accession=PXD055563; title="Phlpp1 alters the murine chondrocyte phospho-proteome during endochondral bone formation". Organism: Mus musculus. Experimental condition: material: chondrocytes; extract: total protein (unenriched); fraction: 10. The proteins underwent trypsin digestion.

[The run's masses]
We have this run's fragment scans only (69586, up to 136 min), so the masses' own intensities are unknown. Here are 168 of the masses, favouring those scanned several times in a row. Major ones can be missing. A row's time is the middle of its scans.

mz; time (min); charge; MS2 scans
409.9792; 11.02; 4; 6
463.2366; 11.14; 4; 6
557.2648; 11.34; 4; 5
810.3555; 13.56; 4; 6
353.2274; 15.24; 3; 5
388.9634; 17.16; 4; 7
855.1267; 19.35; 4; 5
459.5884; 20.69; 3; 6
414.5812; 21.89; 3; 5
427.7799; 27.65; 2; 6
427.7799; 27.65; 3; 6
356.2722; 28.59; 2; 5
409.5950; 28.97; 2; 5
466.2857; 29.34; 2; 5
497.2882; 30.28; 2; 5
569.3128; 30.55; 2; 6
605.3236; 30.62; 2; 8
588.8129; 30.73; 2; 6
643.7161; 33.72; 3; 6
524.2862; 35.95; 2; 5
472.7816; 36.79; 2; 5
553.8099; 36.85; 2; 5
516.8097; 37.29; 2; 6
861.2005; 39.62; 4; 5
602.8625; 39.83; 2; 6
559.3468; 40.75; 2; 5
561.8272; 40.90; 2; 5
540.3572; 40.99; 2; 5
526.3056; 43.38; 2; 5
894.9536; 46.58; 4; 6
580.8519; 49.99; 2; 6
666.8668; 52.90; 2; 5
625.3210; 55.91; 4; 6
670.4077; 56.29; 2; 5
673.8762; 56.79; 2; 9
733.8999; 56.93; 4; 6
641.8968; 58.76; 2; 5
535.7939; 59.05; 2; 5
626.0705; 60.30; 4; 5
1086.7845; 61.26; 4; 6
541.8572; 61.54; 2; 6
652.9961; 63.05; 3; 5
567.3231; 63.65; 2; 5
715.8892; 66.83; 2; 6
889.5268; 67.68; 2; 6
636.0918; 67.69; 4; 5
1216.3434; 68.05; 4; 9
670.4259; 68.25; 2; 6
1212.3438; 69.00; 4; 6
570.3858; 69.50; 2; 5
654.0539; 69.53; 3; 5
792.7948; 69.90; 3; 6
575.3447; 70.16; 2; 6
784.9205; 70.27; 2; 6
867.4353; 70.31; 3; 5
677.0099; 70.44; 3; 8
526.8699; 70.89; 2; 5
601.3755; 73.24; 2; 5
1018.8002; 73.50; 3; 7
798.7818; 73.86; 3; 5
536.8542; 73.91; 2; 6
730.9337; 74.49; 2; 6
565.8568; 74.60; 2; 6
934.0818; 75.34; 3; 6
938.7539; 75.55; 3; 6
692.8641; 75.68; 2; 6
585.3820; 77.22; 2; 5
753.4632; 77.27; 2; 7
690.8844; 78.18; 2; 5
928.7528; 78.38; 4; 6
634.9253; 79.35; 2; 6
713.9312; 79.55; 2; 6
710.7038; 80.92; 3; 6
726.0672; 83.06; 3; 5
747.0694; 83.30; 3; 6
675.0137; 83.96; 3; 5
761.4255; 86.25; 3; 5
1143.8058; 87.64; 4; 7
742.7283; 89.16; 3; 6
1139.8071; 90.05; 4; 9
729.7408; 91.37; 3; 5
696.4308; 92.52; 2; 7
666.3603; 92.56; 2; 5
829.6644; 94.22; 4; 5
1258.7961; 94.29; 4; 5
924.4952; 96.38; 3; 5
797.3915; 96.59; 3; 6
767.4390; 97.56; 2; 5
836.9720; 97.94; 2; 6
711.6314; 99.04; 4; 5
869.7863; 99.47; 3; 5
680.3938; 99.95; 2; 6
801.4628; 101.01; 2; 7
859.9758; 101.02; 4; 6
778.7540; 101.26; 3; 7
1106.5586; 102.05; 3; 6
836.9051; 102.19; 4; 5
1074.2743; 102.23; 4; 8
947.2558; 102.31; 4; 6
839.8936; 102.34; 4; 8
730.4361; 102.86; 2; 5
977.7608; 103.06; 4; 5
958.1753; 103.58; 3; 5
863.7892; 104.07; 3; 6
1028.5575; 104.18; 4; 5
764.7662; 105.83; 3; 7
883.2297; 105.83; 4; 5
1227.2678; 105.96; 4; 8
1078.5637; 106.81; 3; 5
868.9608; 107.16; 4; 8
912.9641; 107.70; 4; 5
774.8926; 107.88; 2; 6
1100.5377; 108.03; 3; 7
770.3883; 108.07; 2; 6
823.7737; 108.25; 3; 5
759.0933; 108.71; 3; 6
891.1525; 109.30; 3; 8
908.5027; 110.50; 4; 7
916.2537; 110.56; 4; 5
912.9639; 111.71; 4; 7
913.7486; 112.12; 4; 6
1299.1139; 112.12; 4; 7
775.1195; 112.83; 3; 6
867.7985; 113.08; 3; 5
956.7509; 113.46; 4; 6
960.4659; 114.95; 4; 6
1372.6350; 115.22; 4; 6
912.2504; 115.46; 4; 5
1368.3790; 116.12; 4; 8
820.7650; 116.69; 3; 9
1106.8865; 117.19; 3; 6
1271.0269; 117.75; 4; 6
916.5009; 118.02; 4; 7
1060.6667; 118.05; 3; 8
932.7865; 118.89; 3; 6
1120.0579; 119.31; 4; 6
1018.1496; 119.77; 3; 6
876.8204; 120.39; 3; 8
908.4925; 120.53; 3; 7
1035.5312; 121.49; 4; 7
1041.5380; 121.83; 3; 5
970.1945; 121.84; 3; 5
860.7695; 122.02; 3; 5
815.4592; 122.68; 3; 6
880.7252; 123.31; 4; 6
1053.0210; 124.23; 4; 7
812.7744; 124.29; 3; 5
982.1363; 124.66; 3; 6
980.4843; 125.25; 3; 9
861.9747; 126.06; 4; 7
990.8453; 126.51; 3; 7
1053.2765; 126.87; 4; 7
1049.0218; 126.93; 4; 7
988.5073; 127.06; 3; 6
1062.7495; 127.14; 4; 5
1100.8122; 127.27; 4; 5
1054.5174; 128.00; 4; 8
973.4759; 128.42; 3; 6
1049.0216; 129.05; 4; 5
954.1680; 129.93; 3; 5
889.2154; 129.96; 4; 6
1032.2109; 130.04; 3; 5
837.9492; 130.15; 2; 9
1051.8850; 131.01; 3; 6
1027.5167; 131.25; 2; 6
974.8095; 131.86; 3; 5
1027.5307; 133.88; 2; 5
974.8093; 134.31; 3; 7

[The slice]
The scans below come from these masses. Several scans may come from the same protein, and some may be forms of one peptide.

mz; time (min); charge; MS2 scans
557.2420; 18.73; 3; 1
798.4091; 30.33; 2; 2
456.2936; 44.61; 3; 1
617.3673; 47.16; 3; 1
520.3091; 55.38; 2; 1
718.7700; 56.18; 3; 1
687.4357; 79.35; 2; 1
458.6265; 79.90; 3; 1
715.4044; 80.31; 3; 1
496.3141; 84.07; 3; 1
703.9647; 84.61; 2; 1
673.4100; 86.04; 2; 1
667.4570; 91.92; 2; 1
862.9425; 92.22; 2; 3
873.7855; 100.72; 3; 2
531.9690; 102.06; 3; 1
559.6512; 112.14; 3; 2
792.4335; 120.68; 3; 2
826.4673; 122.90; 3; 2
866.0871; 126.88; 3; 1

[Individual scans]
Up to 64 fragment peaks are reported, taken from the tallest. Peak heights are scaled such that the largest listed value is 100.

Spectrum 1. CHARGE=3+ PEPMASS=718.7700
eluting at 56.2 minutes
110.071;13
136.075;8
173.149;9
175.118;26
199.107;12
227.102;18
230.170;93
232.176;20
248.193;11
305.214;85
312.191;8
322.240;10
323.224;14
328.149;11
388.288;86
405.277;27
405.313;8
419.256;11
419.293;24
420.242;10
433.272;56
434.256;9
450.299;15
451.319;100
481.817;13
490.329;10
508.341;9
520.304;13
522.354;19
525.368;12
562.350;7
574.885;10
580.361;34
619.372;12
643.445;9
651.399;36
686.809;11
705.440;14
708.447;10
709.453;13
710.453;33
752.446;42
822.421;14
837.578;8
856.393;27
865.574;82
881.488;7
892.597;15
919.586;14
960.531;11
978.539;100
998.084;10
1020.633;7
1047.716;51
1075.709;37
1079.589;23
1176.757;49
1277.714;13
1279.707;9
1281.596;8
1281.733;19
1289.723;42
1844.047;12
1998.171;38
Leading candidate: (tmtpro)-QK(tmtpro)PITPETAEK(tmtpro)
Assignment confidence: secure, 99%
Other contenders: -
Protein: Cell division control protein 42 homolog (Cdc42, P60766)
Peak labels:
  199.11 internal-TP
  227.10 internal-PE
  305.21 cleaved tag
  312.19 internal-PIT
  328.15 internal-TPE
  405.28 a1
  433.27 b1
  451.32 y1
  481.82 b3++
  562.35 y2-H2O
  580.36 y2
  643.45 internal-K(tmtpro)PI
  651.40 y3
  752.45 y4
  837.58 a2
  865.57 b2
  881.49 y5
  960.53 y6-H2O
  978.54 y6
  1047.72 a4
  1075.71 b4
  1079.59 y7
  1176.76 b5
  1289.72 y9

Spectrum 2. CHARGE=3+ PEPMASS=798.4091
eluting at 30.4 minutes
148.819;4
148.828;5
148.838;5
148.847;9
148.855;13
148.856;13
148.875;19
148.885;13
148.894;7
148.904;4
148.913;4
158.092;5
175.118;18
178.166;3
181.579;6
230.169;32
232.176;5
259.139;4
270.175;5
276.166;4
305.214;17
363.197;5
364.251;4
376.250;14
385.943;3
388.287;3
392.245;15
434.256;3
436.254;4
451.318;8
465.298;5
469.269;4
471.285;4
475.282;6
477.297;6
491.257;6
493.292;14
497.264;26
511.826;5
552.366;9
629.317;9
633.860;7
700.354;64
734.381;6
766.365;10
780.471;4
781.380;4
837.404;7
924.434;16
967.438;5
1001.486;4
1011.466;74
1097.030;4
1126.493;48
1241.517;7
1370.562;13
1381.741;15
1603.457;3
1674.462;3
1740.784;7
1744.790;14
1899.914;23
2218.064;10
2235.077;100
Leading candidate: unidentified

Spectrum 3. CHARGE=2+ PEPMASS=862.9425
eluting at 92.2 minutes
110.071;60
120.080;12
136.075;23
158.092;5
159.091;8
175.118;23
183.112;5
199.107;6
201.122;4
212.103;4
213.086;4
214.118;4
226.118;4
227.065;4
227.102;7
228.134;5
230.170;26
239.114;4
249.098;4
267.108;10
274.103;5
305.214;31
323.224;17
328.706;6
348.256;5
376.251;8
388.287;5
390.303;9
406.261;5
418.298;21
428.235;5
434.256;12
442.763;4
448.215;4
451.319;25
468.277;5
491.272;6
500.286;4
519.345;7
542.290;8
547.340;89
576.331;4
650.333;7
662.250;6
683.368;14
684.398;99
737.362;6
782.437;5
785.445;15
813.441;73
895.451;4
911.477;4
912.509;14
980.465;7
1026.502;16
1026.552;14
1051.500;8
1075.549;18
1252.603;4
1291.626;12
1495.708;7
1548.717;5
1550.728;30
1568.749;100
Leading candidate: (tmtpro)-ESESWGALLSGER
Assignment confidence: probable, 90%
Other contenders: -
Protein: Zinc transporter ZIP13 (Slc39a13, Q8BZH0)
Peak labels:
  158.09 y1-NH3
  159.09 immonium W
  175.12 y1
  305.21 cleaved tag
  406.26 a1
  434.26 b1
  448.22 y4
  650.33 b3
  737.36 b4
  980.47 b6
  1051.50 b7
  1075.55 y10
  1291.63 y12

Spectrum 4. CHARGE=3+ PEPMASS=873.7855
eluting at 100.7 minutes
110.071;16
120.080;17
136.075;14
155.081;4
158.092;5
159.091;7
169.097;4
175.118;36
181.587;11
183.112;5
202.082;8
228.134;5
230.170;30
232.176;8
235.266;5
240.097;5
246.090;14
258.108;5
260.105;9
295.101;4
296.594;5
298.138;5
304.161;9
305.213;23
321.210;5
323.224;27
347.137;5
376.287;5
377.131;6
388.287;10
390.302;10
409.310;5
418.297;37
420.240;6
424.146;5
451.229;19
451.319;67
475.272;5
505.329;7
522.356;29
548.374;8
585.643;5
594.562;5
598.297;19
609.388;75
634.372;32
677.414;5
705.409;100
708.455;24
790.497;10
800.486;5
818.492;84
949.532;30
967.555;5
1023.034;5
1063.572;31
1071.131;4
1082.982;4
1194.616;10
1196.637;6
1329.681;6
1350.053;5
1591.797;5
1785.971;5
Leading candidate: (tmtpro)-ISEAIMNMQENSMQVSAK(tmtpro)
Assignment confidence: secure, 99%
Other contenders: -
Protein: Glypican-6 (Gpc6, Q9R087)
Peak labels:
  202.08 internal-NS
  228.13 internal-QV
  240.10 internal-QE-H2O
  246.09 internal-MN
  258.11 internal-QE
  260.11 internal-MQ
  305.21 cleaved tag
  347.14 internal-SMQ
  377.13 internal-MNM
  390.30 a1
  418.30 b1
  451.32 y1
  475.27 y6-H2O++
  505.33 b2
  522.36 y2
  609.39 y3
  634.37 b3
  677.41 a4
  705.41 b4
  708.46 y4
  790.50 a5
  800.49 b5-H2O
  818.49 b5
  949.53 b6
  967.56 y6
  1063.57 b7
  1194.62 b8

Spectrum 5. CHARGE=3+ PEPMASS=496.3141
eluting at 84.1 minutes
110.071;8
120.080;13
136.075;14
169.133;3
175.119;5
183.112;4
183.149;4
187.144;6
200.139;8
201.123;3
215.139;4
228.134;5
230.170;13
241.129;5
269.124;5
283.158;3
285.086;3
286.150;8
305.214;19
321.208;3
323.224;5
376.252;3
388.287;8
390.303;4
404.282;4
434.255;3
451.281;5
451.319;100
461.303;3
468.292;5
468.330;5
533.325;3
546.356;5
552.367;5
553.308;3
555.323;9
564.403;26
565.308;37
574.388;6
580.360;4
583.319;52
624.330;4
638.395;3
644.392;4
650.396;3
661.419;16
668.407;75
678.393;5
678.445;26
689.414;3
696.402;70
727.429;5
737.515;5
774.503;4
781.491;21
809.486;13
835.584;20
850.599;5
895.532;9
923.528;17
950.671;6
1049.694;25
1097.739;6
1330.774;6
Leading candidate: REPLSLINLK(tmtpro)
Assignment confidence: secure, 99%
Other contenders: -
Protein: Serine/threonine-protein phosphatase PGAM5, mitochondrial (Pgam5, Q8BX10)
Peak labels:
  183.11 internal-LS-H2O
  200.14 internal-IN-CO
  201.12 internal-LS
  228.13 internal-IN
  269.12 b2-NH3
  283.16 b5-H2O++
  286.15 b2
  305.21 cleaved tag
  451.32 y1
  555.32 a5
  564.40 y2
  565.31 b5-H2O
  583.32 b5
  661.42 y3-NH3
  668.41 a6
  678.39 b6-H2O
  678.45 y3
  696.40 b6
  774.50 y4-NH3
  781.49 a7
  809.49 b7
  895.53 a8
  923.53 b8

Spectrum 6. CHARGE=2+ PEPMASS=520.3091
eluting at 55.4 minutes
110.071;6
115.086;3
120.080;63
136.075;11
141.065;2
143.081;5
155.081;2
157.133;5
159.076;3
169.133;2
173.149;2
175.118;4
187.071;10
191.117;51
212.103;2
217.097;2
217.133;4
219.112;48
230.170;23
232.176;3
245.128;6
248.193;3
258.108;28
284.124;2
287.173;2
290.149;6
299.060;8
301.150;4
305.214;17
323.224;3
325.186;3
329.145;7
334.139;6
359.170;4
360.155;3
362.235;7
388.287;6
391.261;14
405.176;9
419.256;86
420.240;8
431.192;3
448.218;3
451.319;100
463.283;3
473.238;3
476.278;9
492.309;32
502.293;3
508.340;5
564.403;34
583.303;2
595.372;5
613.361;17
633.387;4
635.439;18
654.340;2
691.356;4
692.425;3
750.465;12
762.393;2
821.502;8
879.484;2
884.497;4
Leading candidate: FAADAIK(tmtpro)
Assignment confidence: probable, 95%
Other contenders: -
Protein: Transaldolase (Taldo1, Q93092)
Peak labels:
  115.09 internal-AA-CO
  120.08 immonium F
  143.08 internal-AA
  159.08 internal-AD-CO
  187.07 internal-AD
  191.12 a2
  219.11 b2
  258.11 internal-AAD
  290.15 b3
  305.21 cleaved tag
  329.15 internal-AADA
  405.18 b4
  451.32 y1
  564.40 y2
  635.44 y3
  750.47 y4
  821.50 y5

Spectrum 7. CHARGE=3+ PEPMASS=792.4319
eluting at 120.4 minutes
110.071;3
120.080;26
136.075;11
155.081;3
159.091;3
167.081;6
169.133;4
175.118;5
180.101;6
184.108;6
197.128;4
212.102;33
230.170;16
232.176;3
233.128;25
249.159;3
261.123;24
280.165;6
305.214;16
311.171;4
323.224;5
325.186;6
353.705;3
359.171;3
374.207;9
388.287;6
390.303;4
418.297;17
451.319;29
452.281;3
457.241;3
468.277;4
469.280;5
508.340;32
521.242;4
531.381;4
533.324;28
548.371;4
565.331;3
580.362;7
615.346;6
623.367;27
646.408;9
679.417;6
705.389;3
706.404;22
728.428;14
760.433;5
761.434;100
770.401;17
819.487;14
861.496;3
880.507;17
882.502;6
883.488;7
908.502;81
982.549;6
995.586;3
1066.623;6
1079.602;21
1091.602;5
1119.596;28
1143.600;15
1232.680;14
Leading candidate: (tmtpro)-LDLDFPNLPYLM(ox)DGK(tmtpro)
Assignment confidence: secure, 99%
Other contenders: -
Protein: Glutathione S-transferase Mu 5 (Gstm5, P48774)
Peak labels:
  120.08 immonium F
  136.08 immonium Y
  184.11 internal-PN-CO
  212.10 internal-PN
  233.13 internal-PY-CO
  261.12 internal-PY
  305.21 cleaved tag
  325.19 internal-PNL
  359.17 internal-FPN
  374.21 internal-LPY
  390.30 a1
  418.30 b1
  451.32 y1
  508.34 y2
  521.24 internal-PYLM(ox)
  533.32 b2
  623.37 y3
  646.41 b3
  706.40 y4-CH4SO
  761.43 b4
  770.40 y4
  819.49 y5-CH4SO
  880.51 a5
  883.49 y5
  908.50 b5
  982.55 y6-CH4SO
  1079.60 y7-CH4SO
  1091.60 a7
  1119.60 b7
  1143.60 y7
  1232.68 b8

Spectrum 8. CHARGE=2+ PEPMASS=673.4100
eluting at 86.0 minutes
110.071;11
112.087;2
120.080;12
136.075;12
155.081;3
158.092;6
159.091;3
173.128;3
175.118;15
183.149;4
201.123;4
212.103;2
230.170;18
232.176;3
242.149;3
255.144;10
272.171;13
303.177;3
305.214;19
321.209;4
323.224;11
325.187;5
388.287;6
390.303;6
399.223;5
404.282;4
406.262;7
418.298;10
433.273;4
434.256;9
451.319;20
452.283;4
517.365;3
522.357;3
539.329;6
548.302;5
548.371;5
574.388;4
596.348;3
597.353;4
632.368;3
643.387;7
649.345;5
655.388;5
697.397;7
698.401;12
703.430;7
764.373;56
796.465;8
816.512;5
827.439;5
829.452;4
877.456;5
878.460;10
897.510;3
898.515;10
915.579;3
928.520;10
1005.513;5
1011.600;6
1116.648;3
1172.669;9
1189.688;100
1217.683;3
Leading candidate: (tmtpro)-IVGELVQAGR
Assignment confidence: probable, 90%
Other contenders: -
Protein: Inositol 1,4,5-trisphosphate receptor-interacting protein-like 2 (Itpripl2, Q3UV16)
Peak labels:
  112.09 immonium R-NH3
  158.09 y1-NH3
  175.12 y1
  303.18 y3
  305.21 cleaved tag
  390.30 a1
  418.30 b1
  517.37 b2
  574.39 b3
  643.39 y6
  703.43 b4
  816.51 b5
  829.45 y8
  915.58 b6
  928.52 y9
Likely interfering peptide: (tmtpro)-ENTDIQLTVTGPGIPR, 3+, precursor 672.37. Ions: y2 272.17, y5 539.33, b2 548.30, y6 596.35, b3 649.35, y7 697.40, b4 764.37, y8 796.47, b5 877.46, y9 897.51, b6 1005.51

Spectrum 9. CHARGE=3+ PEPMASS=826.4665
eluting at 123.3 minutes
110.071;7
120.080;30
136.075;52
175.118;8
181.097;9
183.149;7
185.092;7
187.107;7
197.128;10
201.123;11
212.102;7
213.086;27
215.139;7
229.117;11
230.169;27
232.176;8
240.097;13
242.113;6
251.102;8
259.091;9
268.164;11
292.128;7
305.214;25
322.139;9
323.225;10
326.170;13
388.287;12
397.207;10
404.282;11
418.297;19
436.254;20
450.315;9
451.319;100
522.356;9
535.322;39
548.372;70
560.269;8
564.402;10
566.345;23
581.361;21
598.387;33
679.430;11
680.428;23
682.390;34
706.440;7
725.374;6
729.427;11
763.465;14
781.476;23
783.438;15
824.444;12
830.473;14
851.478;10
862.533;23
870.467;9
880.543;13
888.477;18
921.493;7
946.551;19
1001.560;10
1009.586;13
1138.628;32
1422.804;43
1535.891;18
Leading candidate: (tmtpro)-LYVTVEEPDLAITMFK(tmtpro)
Assignment confidence: secure, 99%
Other contenders: -
Protein: Intraflagellar transport protein 172 homolog (Ift172, Q6VH22)
Peak labels:
  120.08 immonium F
  136.08 immonium Y
  305.21 cleaved tag
  326.17 internal-PDL
  397.21 internal-PDLA
  418.30 b1
  451.32 y1
  581.36 b2
  598.39 y2
  680.43 b3
  729.43 y3
  763.47 b4-H2O
  781.48 b4
  830.47 y4
  862.53 b5-H2O
  880.54 b5
  1009.59 b6
  1138.63 b7

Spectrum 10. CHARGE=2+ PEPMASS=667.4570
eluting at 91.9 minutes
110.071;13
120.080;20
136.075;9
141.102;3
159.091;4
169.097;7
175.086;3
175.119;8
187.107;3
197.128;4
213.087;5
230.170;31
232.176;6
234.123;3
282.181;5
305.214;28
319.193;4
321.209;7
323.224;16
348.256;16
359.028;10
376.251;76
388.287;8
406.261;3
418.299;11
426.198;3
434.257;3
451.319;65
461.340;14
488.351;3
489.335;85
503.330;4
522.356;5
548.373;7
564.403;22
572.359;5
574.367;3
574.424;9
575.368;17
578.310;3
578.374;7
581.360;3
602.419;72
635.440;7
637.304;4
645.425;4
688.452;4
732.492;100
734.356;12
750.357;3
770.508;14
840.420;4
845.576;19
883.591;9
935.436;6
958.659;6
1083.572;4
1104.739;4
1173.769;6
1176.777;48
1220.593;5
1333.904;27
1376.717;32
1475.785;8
Leading candidate: (tmtpro)-ALIPLAK(tmtpro)
Assignment confidence: secure, 99%
Other contenders: -
Protein: Transmembrane protein 132A (Tmem132a, Q922P8)
Peak labels:
  282.18 internal-PLA
  305.21 cleaved tag
  348.26 a1
  376.25 b1
  451.32 y1
  461.34 a2
  489.34 b2
  522.36 y2
  574.42 a3
  602.42 b3
  635.44 y3
  732.49 y4
  845.58 y5
  883.59 b6
  958.66 y6
  1333.90 p

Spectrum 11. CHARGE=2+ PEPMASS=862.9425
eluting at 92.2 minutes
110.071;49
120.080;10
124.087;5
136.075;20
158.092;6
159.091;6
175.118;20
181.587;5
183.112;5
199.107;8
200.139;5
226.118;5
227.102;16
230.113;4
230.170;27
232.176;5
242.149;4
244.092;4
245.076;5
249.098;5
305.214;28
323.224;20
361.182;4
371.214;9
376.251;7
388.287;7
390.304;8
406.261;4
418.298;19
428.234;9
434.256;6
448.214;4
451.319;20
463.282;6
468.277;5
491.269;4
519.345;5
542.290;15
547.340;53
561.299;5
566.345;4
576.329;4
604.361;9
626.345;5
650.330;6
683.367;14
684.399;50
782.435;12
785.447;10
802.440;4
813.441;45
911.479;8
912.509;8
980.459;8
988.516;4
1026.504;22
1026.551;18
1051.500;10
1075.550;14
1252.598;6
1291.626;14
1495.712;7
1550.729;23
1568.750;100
The same precursor as scan 3 and at about the same time. Recurring here: scan 3's b1, b3, b6, b7, y1, y4, y10 and y12.
Leading candidate: (tmtpro)-ESESWGALLSGER
Assignment confidence: probable, 90%
Other contenders: -
Protein: Zinc transporter ZIP13 (Slc39a13, Q8BZH0)
Peak labels:
  158.09 y1-NH3
  159.09 immonium W
  175.12 y1
  305.21 cleaved tag
  361.18 y3
  406.26 a1
  434.26 b1
  448.21 y4
  561.30 y5
  650.33 b3
  802.44 y8
  980.46 b6
  988.52 y9
  1051.50 b7
  1075.55 y10
  1291.63 y12

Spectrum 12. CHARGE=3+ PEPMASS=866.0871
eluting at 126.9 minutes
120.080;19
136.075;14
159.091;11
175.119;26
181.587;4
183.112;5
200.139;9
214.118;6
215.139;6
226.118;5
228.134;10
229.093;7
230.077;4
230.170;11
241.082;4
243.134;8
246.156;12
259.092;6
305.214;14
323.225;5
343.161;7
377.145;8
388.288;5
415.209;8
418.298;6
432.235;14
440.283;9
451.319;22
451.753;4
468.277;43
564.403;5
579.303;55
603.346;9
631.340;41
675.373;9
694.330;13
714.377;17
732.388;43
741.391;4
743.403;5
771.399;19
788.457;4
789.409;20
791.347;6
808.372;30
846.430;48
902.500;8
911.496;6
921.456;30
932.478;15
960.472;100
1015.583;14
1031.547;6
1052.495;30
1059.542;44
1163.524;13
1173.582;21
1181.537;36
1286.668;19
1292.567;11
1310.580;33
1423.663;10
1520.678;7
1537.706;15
Leading candidate: (tmtpro)-YYTGGNVNLEEMLNDFWAR
Assignment confidence: secure, 99%
Other contenders: -
Protein: Glypican-6 (Gpc6, Q9R087)
Peak labels:
  120.08 immonium F
  136.08 immonium Y
  159.09 immonium W
  175.12 y1
  200.14 internal-NL-CO
  214.12 internal-NV
  215.14 internal-LE-CO
  228.13 internal-NL
  229.09 internal-GGN
  230.08 internal-ND
  241.08 internal-EE-H2O
  243.13 internal-LE
  246.16 y2
  259.09 internal-EE
  305.21 cleaved tag
  343.16 internal-LND
  377.15 internal-NDF
  415.21 y3-NH3
  432.24 y3
  440.28 a1
  468.28 b1
  579.30 y4
  603.35 a2
  631.34 b2
  694.33 y5
  714.38 b3-H2O
  732.39 b3
  771.40 b4-H2O
  789.41 b4
  791.35 y6-NH3
  808.37 y6
  846.43 b5
  921.46 y7
  932.48 a6
  960.47 b6
  1031.55 a7
  1052.50 y8
  1059.54 b7
  1163.52 y9-H2O
  1173.58 b8
  1181.54 y9
  1286.67 b9
  1292.57 y10-H2O
  1310.58 y10
  1423.66 y11
  1520.68 y12-NH3
  1537.71 y12

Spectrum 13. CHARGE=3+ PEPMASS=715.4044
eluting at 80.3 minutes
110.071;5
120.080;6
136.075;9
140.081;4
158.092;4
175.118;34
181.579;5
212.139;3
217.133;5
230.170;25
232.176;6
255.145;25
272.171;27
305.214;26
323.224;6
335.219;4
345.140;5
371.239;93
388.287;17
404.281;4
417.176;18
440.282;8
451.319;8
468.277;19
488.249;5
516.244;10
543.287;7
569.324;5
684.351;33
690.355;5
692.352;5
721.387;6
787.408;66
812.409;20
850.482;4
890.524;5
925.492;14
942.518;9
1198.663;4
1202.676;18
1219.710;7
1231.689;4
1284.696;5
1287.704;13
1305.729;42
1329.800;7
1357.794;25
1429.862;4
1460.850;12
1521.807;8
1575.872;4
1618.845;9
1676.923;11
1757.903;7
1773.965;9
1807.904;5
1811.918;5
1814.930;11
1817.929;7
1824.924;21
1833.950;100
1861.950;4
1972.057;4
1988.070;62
Leading candidate: (tmtpro)-YTDQLK(tmtpro)PFGDVPR
Assignment confidence: secure, 99%
Other contenders: -
Protein: Glypican-6 (Gpc6, Q9R087)
Peak labels:
  120.08 immonium F
  136.08 immonium Y
  158.09 y1-NH3
  175.12 y1
  255.15 y2-NH3
  272.17 y2
  305.21 cleaved tag
  345.14 internal-TDQ
  371.24 y3
  417.18 internal-PFGD
  440.28 a1
  468.28 b1
  516.24 internal-PFGDV
  543.29 y5
  569.32 b2
  684.35 b3
  690.36 y6
  787.41 y7
  812.41 b4
  925.49 b5
  1202.68 y8-NH3
  1219.71 y8
  1329.80 a6
  1357.79 b6
  1460.85 y10
  1575.87 y11
  1676.92 y12
  1773.97 b10

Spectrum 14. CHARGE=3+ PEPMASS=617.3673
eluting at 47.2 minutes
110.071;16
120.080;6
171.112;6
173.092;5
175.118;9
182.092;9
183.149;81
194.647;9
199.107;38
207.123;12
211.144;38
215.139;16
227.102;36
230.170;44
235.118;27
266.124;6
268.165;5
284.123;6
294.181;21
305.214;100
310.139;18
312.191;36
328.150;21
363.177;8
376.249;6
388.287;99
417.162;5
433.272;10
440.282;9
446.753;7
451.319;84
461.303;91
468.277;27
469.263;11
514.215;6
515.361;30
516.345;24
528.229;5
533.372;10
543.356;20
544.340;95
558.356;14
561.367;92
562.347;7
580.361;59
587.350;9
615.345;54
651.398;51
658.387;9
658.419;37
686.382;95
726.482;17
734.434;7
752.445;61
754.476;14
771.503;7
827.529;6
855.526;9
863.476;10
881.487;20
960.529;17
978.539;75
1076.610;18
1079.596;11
Compared with scan 1, the neutral mass is about 304.21 Da lighter. The peaks in common include scan 1's y1, y2, y3, y4, y5, y6 and y7. Shifted by that mass: scan 1's b2 to 561.37, b4 to 771.50.
Leading candidate: QK(tmtpro)PITPETAEK(tmtpro)
Assignment confidence: secure, 99%
Other contenders: -
Protein: Cell division control protein 42 homolog (Cdc42, P60766)
Peak labels:
  294.18 internal-PIT-H2O
  305.21 cleaved tag
  310.14 internal-TPE-H2O
  312.19 internal-PIT
  328.15 internal-TPE
  451.32 y1
  528.23 internal-PETAE
  533.37 a2
  543.36 b2-H2O
  544.34 b2-NH3
  561.37 b2
  562.35 y2-H2O
  580.36 y2
  651.40 y3
  658.42 b3
  734.43 y4-H2O
  752.45 y4
  754.48 b4-NH3
  771.50 b4
  855.53 b5-NH3
  863.48 y5-H2O
  881.49 y5
  960.53 y6-H2O
  978.54 y6
  1079.60 y7

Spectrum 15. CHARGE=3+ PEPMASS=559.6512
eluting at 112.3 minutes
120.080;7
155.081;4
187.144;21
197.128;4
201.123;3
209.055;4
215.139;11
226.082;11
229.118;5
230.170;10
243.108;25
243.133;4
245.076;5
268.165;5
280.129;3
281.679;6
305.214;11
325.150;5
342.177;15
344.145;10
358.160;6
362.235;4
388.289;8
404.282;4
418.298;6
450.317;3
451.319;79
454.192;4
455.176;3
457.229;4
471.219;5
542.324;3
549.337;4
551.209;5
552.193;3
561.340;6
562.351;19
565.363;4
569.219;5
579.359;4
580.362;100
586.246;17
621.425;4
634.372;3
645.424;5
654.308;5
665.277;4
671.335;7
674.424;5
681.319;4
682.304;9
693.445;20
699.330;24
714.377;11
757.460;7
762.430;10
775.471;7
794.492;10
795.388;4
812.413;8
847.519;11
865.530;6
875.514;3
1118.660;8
Leading candidate: NQVEDLLATLEK(tmtpro)
Assignment confidence: secure, 99%
Other contenders: -
Protein: Nicastrin (Ncstn, P57716)
Peak labels:
  187.14 internal-TL-CO
  197.13 internal-TL-H2O
  201.12 internal-VE-CO
  215.14 internal-TL
  226.08 b2-NH3
  229.12 internal-VE
  243.11 b2
  243.13 internal-LE
  245.08 internal-ED
  281.68 y2-H2O++
  305.21 cleaved tag
  325.15 b3-NH3
  342.18 b3
  344.15 internal-VED
  358.16 internal-EDL
  451.32 y1
  454.19 b4-NH3
  457.23 internal-VEDL
  471.22 b4
  562.35 y2-H2O
  569.22 b5-NH3
  580.36 y2
  586.25 b5
  671.34 a6
  681.32 b6-H2O
  682.30 b6-NH3
  693.45 y3
  699.33 b6
  794.49 y4
  795.39 b7-NH3
  812.41 b7
  847.52 y5-H2O
  865.53 y5

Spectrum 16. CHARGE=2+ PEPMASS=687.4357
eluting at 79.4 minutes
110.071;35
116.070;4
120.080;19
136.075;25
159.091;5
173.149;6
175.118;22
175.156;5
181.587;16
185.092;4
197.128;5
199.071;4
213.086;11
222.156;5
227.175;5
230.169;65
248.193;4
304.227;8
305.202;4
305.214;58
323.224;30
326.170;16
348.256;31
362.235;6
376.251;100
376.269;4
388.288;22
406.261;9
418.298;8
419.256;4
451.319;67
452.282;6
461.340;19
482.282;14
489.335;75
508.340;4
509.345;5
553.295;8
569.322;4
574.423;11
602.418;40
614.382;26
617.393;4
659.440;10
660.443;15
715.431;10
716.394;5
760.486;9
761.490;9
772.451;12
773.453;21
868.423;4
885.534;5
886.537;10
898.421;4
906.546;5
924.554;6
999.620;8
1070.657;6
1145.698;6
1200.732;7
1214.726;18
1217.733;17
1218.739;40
Leading candidate: (tmtpro)-ALLGTYK(tmtpro)
Assignment confidence: secure, 99%
Other contenders: -
Protein: Lipopolysaccharide-induced tumor necrosis factor-alpha factor homolog (Litaf, Q9JLJ0)
Peak labels:
  136.08 immonium Y
  227.18 internal-LL
  305.21 cleaved tag
  348.26 a1
  376.25 b1
  451.32 y1
  461.34 a2
  489.34 b2
  574.42 a3
  602.42 b3
  614.38 y2
  659.44 b4
  715.43 y3
  760.49 b5
  772.45 y4
  885.53 y5

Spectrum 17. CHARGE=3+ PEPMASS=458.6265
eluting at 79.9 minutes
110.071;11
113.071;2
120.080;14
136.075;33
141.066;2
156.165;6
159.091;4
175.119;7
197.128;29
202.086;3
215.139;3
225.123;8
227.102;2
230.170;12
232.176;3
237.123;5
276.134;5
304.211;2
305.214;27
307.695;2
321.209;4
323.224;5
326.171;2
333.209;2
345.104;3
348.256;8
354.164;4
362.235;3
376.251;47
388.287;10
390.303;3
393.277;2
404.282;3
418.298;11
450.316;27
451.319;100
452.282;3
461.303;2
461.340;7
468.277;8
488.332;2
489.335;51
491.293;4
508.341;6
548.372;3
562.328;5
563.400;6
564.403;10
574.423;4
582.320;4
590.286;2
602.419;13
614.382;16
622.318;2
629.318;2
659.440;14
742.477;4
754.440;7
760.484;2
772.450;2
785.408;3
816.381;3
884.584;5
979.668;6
Same neutral mass as scan 16, in a different charge state. Recurring here: that scan's b1, b2, b3, b4, b5, y1, y2 and y4.
Leading candidate: (tmtpro)-ALLGTYK(tmtpro)
Assignment confidence: secure, 99%
Other contenders: -
Protein: Lipopolysaccharide-induced tumor necrosis factor-alpha factor homolog (Litaf, Q9JLJ0)
Peak labels:
  136.08 immonium Y
  305.21 cleaved tag
  307.70 y2++
  348.26 a1
  376.25 b1
  451.32 y1
  461.34 a2
  489.34 b2
  574.42 a3
  602.42 b3
  614.38 y2
  659.44 b4
  742.48 b5-H2O
  754.44 y4-H2O
  760.48 b5
  772.45 y4

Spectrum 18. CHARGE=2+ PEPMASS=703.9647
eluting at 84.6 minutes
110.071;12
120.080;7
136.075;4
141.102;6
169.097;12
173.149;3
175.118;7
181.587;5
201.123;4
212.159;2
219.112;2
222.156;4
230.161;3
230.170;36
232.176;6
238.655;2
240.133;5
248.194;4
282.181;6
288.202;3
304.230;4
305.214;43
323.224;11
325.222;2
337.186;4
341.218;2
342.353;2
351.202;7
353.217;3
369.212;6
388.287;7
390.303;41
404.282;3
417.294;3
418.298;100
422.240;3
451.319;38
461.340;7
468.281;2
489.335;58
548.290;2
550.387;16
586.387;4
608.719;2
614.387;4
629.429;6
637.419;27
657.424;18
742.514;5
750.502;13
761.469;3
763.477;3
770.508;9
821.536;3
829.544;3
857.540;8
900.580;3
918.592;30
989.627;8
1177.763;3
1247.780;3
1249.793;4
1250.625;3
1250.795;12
Leading candidate: (tmtpro)-LAPALSVK(tmtpro)
Assignment confidence: secure, 99%
Other contenders: -
Protein: Transaldolase (Taldo1, Q93092)
Peak labels:
  141.10 internal-AP-CO
  169.10 internal-AP
  201.12 internal-LS
  240.13 internal-APA
  282.18 internal-PAL
  305.21 cleaved tag
  353.22 internal-APAL
  369.21 internal-PALS
  390.30 a1
  418.30 b1
  451.32 y1
  461.34 a2
  468.28 internal-PALSV
  489.34 b2
  550.39 y2
  586.39 b3
  629.43 a4
  637.42 y3
  657.42 b4
  742.51 a5
  750.50 y4
  770.51 b5
  821.54 y5
  829.54 a6
  857.54 b6
  900.58 y6-H2O
  918.59 y6
  989.63 y7

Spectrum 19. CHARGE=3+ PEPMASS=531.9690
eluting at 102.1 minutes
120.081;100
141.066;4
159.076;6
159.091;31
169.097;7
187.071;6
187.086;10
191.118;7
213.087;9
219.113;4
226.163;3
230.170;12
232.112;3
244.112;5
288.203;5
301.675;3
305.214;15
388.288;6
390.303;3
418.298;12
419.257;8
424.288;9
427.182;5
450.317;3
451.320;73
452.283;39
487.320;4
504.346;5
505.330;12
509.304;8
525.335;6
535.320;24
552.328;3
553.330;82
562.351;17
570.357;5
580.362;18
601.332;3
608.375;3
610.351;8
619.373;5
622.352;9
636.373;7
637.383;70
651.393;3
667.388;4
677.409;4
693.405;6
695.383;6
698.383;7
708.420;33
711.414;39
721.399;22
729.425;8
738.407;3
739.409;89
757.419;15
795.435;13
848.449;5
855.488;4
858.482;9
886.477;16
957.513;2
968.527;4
Leading candidate: (tmtpro)-FTWFAGEK(tmtpro)
Assignment confidence: secure, 99%
Other contenders: -
Protein: Glutathione S-transferase Mu 5 (Gstm5, P48774)
Peak labels:
  120.08 immonium F
  159.08 internal-GE-CO
  159.09 immonium W
  187.07 internal-GE
  191.12 internal-FA-CO
  219.11 internal-FA
  226.16 y1++
  305.21 cleaved tag
  424.29 a1
  451.32 y1
  452.28 b1
  525.34 a2
  535.32 b2-H2O
  553.33 b2
  562.35 y2-H2O
  580.36 y2
  619.37 y3-H2O
  637.38 y3
  708.42 y4
  711.41 a3
  721.40 b3-H2O
  739.41 b3
  855.49 y5
  858.48 a4
  886.48 b4
  957.51 b5

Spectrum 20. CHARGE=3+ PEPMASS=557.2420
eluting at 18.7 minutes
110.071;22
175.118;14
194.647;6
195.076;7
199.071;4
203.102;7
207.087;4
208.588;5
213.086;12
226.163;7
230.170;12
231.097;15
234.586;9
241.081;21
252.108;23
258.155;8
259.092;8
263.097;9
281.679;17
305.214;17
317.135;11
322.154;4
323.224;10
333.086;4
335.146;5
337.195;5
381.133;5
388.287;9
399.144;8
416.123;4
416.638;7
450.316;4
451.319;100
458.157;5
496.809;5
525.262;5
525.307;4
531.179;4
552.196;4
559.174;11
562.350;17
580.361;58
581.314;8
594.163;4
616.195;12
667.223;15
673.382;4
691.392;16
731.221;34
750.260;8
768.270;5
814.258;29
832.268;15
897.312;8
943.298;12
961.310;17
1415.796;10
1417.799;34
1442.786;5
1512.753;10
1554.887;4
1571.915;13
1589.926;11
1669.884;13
Leading candidate: HNM(ox)C(cam)GDTEEEK(tmtpro)
Assignment confidence: secure, 99%
Other contenders: -
Protein: Glutathione S-transferase Mu 5 (Gstm5, P48774)
Peak labels:
  110.07 immonium H
  203.10 internal-TE-CO
  213.09 internal-TE-H2O
  226.16 y1++
  231.10 internal-TE
  241.08 internal-EE-H2O
  252.11 b2
  259.09 internal-EE
  281.68 y2-H2O++
  305.21 cleaved tag
  333.09 internal-C(cam)GD
  335.15 b3-CH4SO
  381.13 b3-H2O
  399.14 b3
  416.64 b7++
  451.32 y1
  531.18 a4
  552.20 b5-CH4SO
  559.17 b4
  562.35 y2-H2O
  580.36 y2
  616.20 b5
  667.22 b6-CH4SO
  691.39 y3-H2O
  731.22 b6
  768.27 b7-CH4SO
  814.26 b7-H2O
  832.27 b7
  897.31 b8-CH4SO
  943.30 b8-H2O
  961.31 b8

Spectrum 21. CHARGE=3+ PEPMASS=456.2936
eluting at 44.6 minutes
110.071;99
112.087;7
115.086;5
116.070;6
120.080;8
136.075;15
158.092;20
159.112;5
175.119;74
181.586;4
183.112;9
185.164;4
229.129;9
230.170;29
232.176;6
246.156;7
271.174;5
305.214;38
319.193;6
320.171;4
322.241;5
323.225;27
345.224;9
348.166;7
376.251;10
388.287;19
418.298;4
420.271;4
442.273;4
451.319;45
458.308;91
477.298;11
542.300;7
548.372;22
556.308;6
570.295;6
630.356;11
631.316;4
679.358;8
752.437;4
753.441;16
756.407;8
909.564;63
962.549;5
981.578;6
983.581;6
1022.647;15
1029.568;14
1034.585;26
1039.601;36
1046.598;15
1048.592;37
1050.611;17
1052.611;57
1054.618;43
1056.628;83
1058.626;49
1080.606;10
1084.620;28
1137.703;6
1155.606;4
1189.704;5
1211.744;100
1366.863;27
Leading candidate: (tmtpro)-K(tmtpro)GDIVAR
Assignment confidence: secure, 99%
Other contenders: -
Protein: Serine/threonine-protein kinase N2 (Pkn2, Q8BWW9) (or a close relative)
Peak labels:
  112.09 immonium R-NH3
  158.09 y1-NH3
  175.12 y1
  229.13 y2-NH3
  246.16 y2
  305.21 cleaved tag
  345.22 y3
  458.31 y4
  556.31 y5-NH3
  630.36 y6
  909.56 b3
  1022.65 b4
  1366.86 p

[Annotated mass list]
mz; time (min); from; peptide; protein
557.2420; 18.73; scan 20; HNM(ox)C(cam)GDTEEEK(tmtpro); Gstm5
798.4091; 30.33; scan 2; unlabelled; -
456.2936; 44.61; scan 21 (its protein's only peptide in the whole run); (tmtpro)-K(tmtpro)GDIVAR; Pkn2 (or a close relative) (rests on one peptide)
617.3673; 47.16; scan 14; QK(tmtpro)PITPETAEK(tmtpro); Cdc42
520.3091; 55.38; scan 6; FAADAIK(tmtpro); Taldo1
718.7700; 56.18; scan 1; (tmtpro)-QK(tmtpro)PITPETAEK(tmtpro); Cdc42
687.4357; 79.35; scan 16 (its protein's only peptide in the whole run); (tmtpro)-ALLGTYK(tmtpro); Litaf (rests on one peptide)
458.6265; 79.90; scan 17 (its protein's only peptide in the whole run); (tmtpro)-ALLGTYK(tmtpro); Litaf (rests on one peptide)
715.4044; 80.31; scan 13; (tmtpro)-YTDQLK(tmtpro)PFGDVPR; Gpc6
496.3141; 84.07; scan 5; REPLSLINLK(tmtpro); Pgam5
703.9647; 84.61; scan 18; (tmtpro)-LAPALSVK(tmtpro); Taldo1
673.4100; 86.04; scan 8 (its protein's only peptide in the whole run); (tmtpro)-IVGELVQAGR; Itpripl2 (rests on one peptide)
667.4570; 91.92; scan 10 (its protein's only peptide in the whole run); (tmtpro)-ALIPLAK(tmtpro); Tmem132a (rests on one peptide)
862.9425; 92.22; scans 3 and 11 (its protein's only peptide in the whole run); (tmtpro)-ESESWGALLSGER; Slc39a13 (rests on one peptide)
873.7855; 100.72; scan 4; (tmtpro)-ISEAIMNMQENSMQVSAK(tmtpro); Gpc6
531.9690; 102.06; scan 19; (tmtpro)-FTWFAGEK(tmtpro); Gstm5
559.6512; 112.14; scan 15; NQVEDLLATLEK(tmtpro); Ncstn
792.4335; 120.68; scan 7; (tmtpro)-LDLDFPNLPYLM(ox)DGK(tmtpro); Gstm5
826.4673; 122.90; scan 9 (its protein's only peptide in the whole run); (tmtpro)-LYVTVEEPDLAITMFK(tmtpro); Ift172 (rests on one peptide)
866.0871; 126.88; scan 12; (tmtpro)-YYTGGNVNLEEMLNDFWAR; Gpc6

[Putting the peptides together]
- Scans 4, 12 and 13: 3 peptides of Glypican-6 (Gpc6, Q9R087). These scans cover residues 149-167, 193-205 and 319-336 of its 555 residues.
- Scans 6 and 18: 2 peptides of Transaldolase (Taldo1, Q93092). These scans cover residues 270-277 and 315-321 of its 337 residues.
- Scans 7, 19 and 20: 3 peptides of Glutathione S-transferase Mu 5 (Gstm5, P48774). These scans cover residues 56-70, 87-97 and 148-155 of its 224 residues.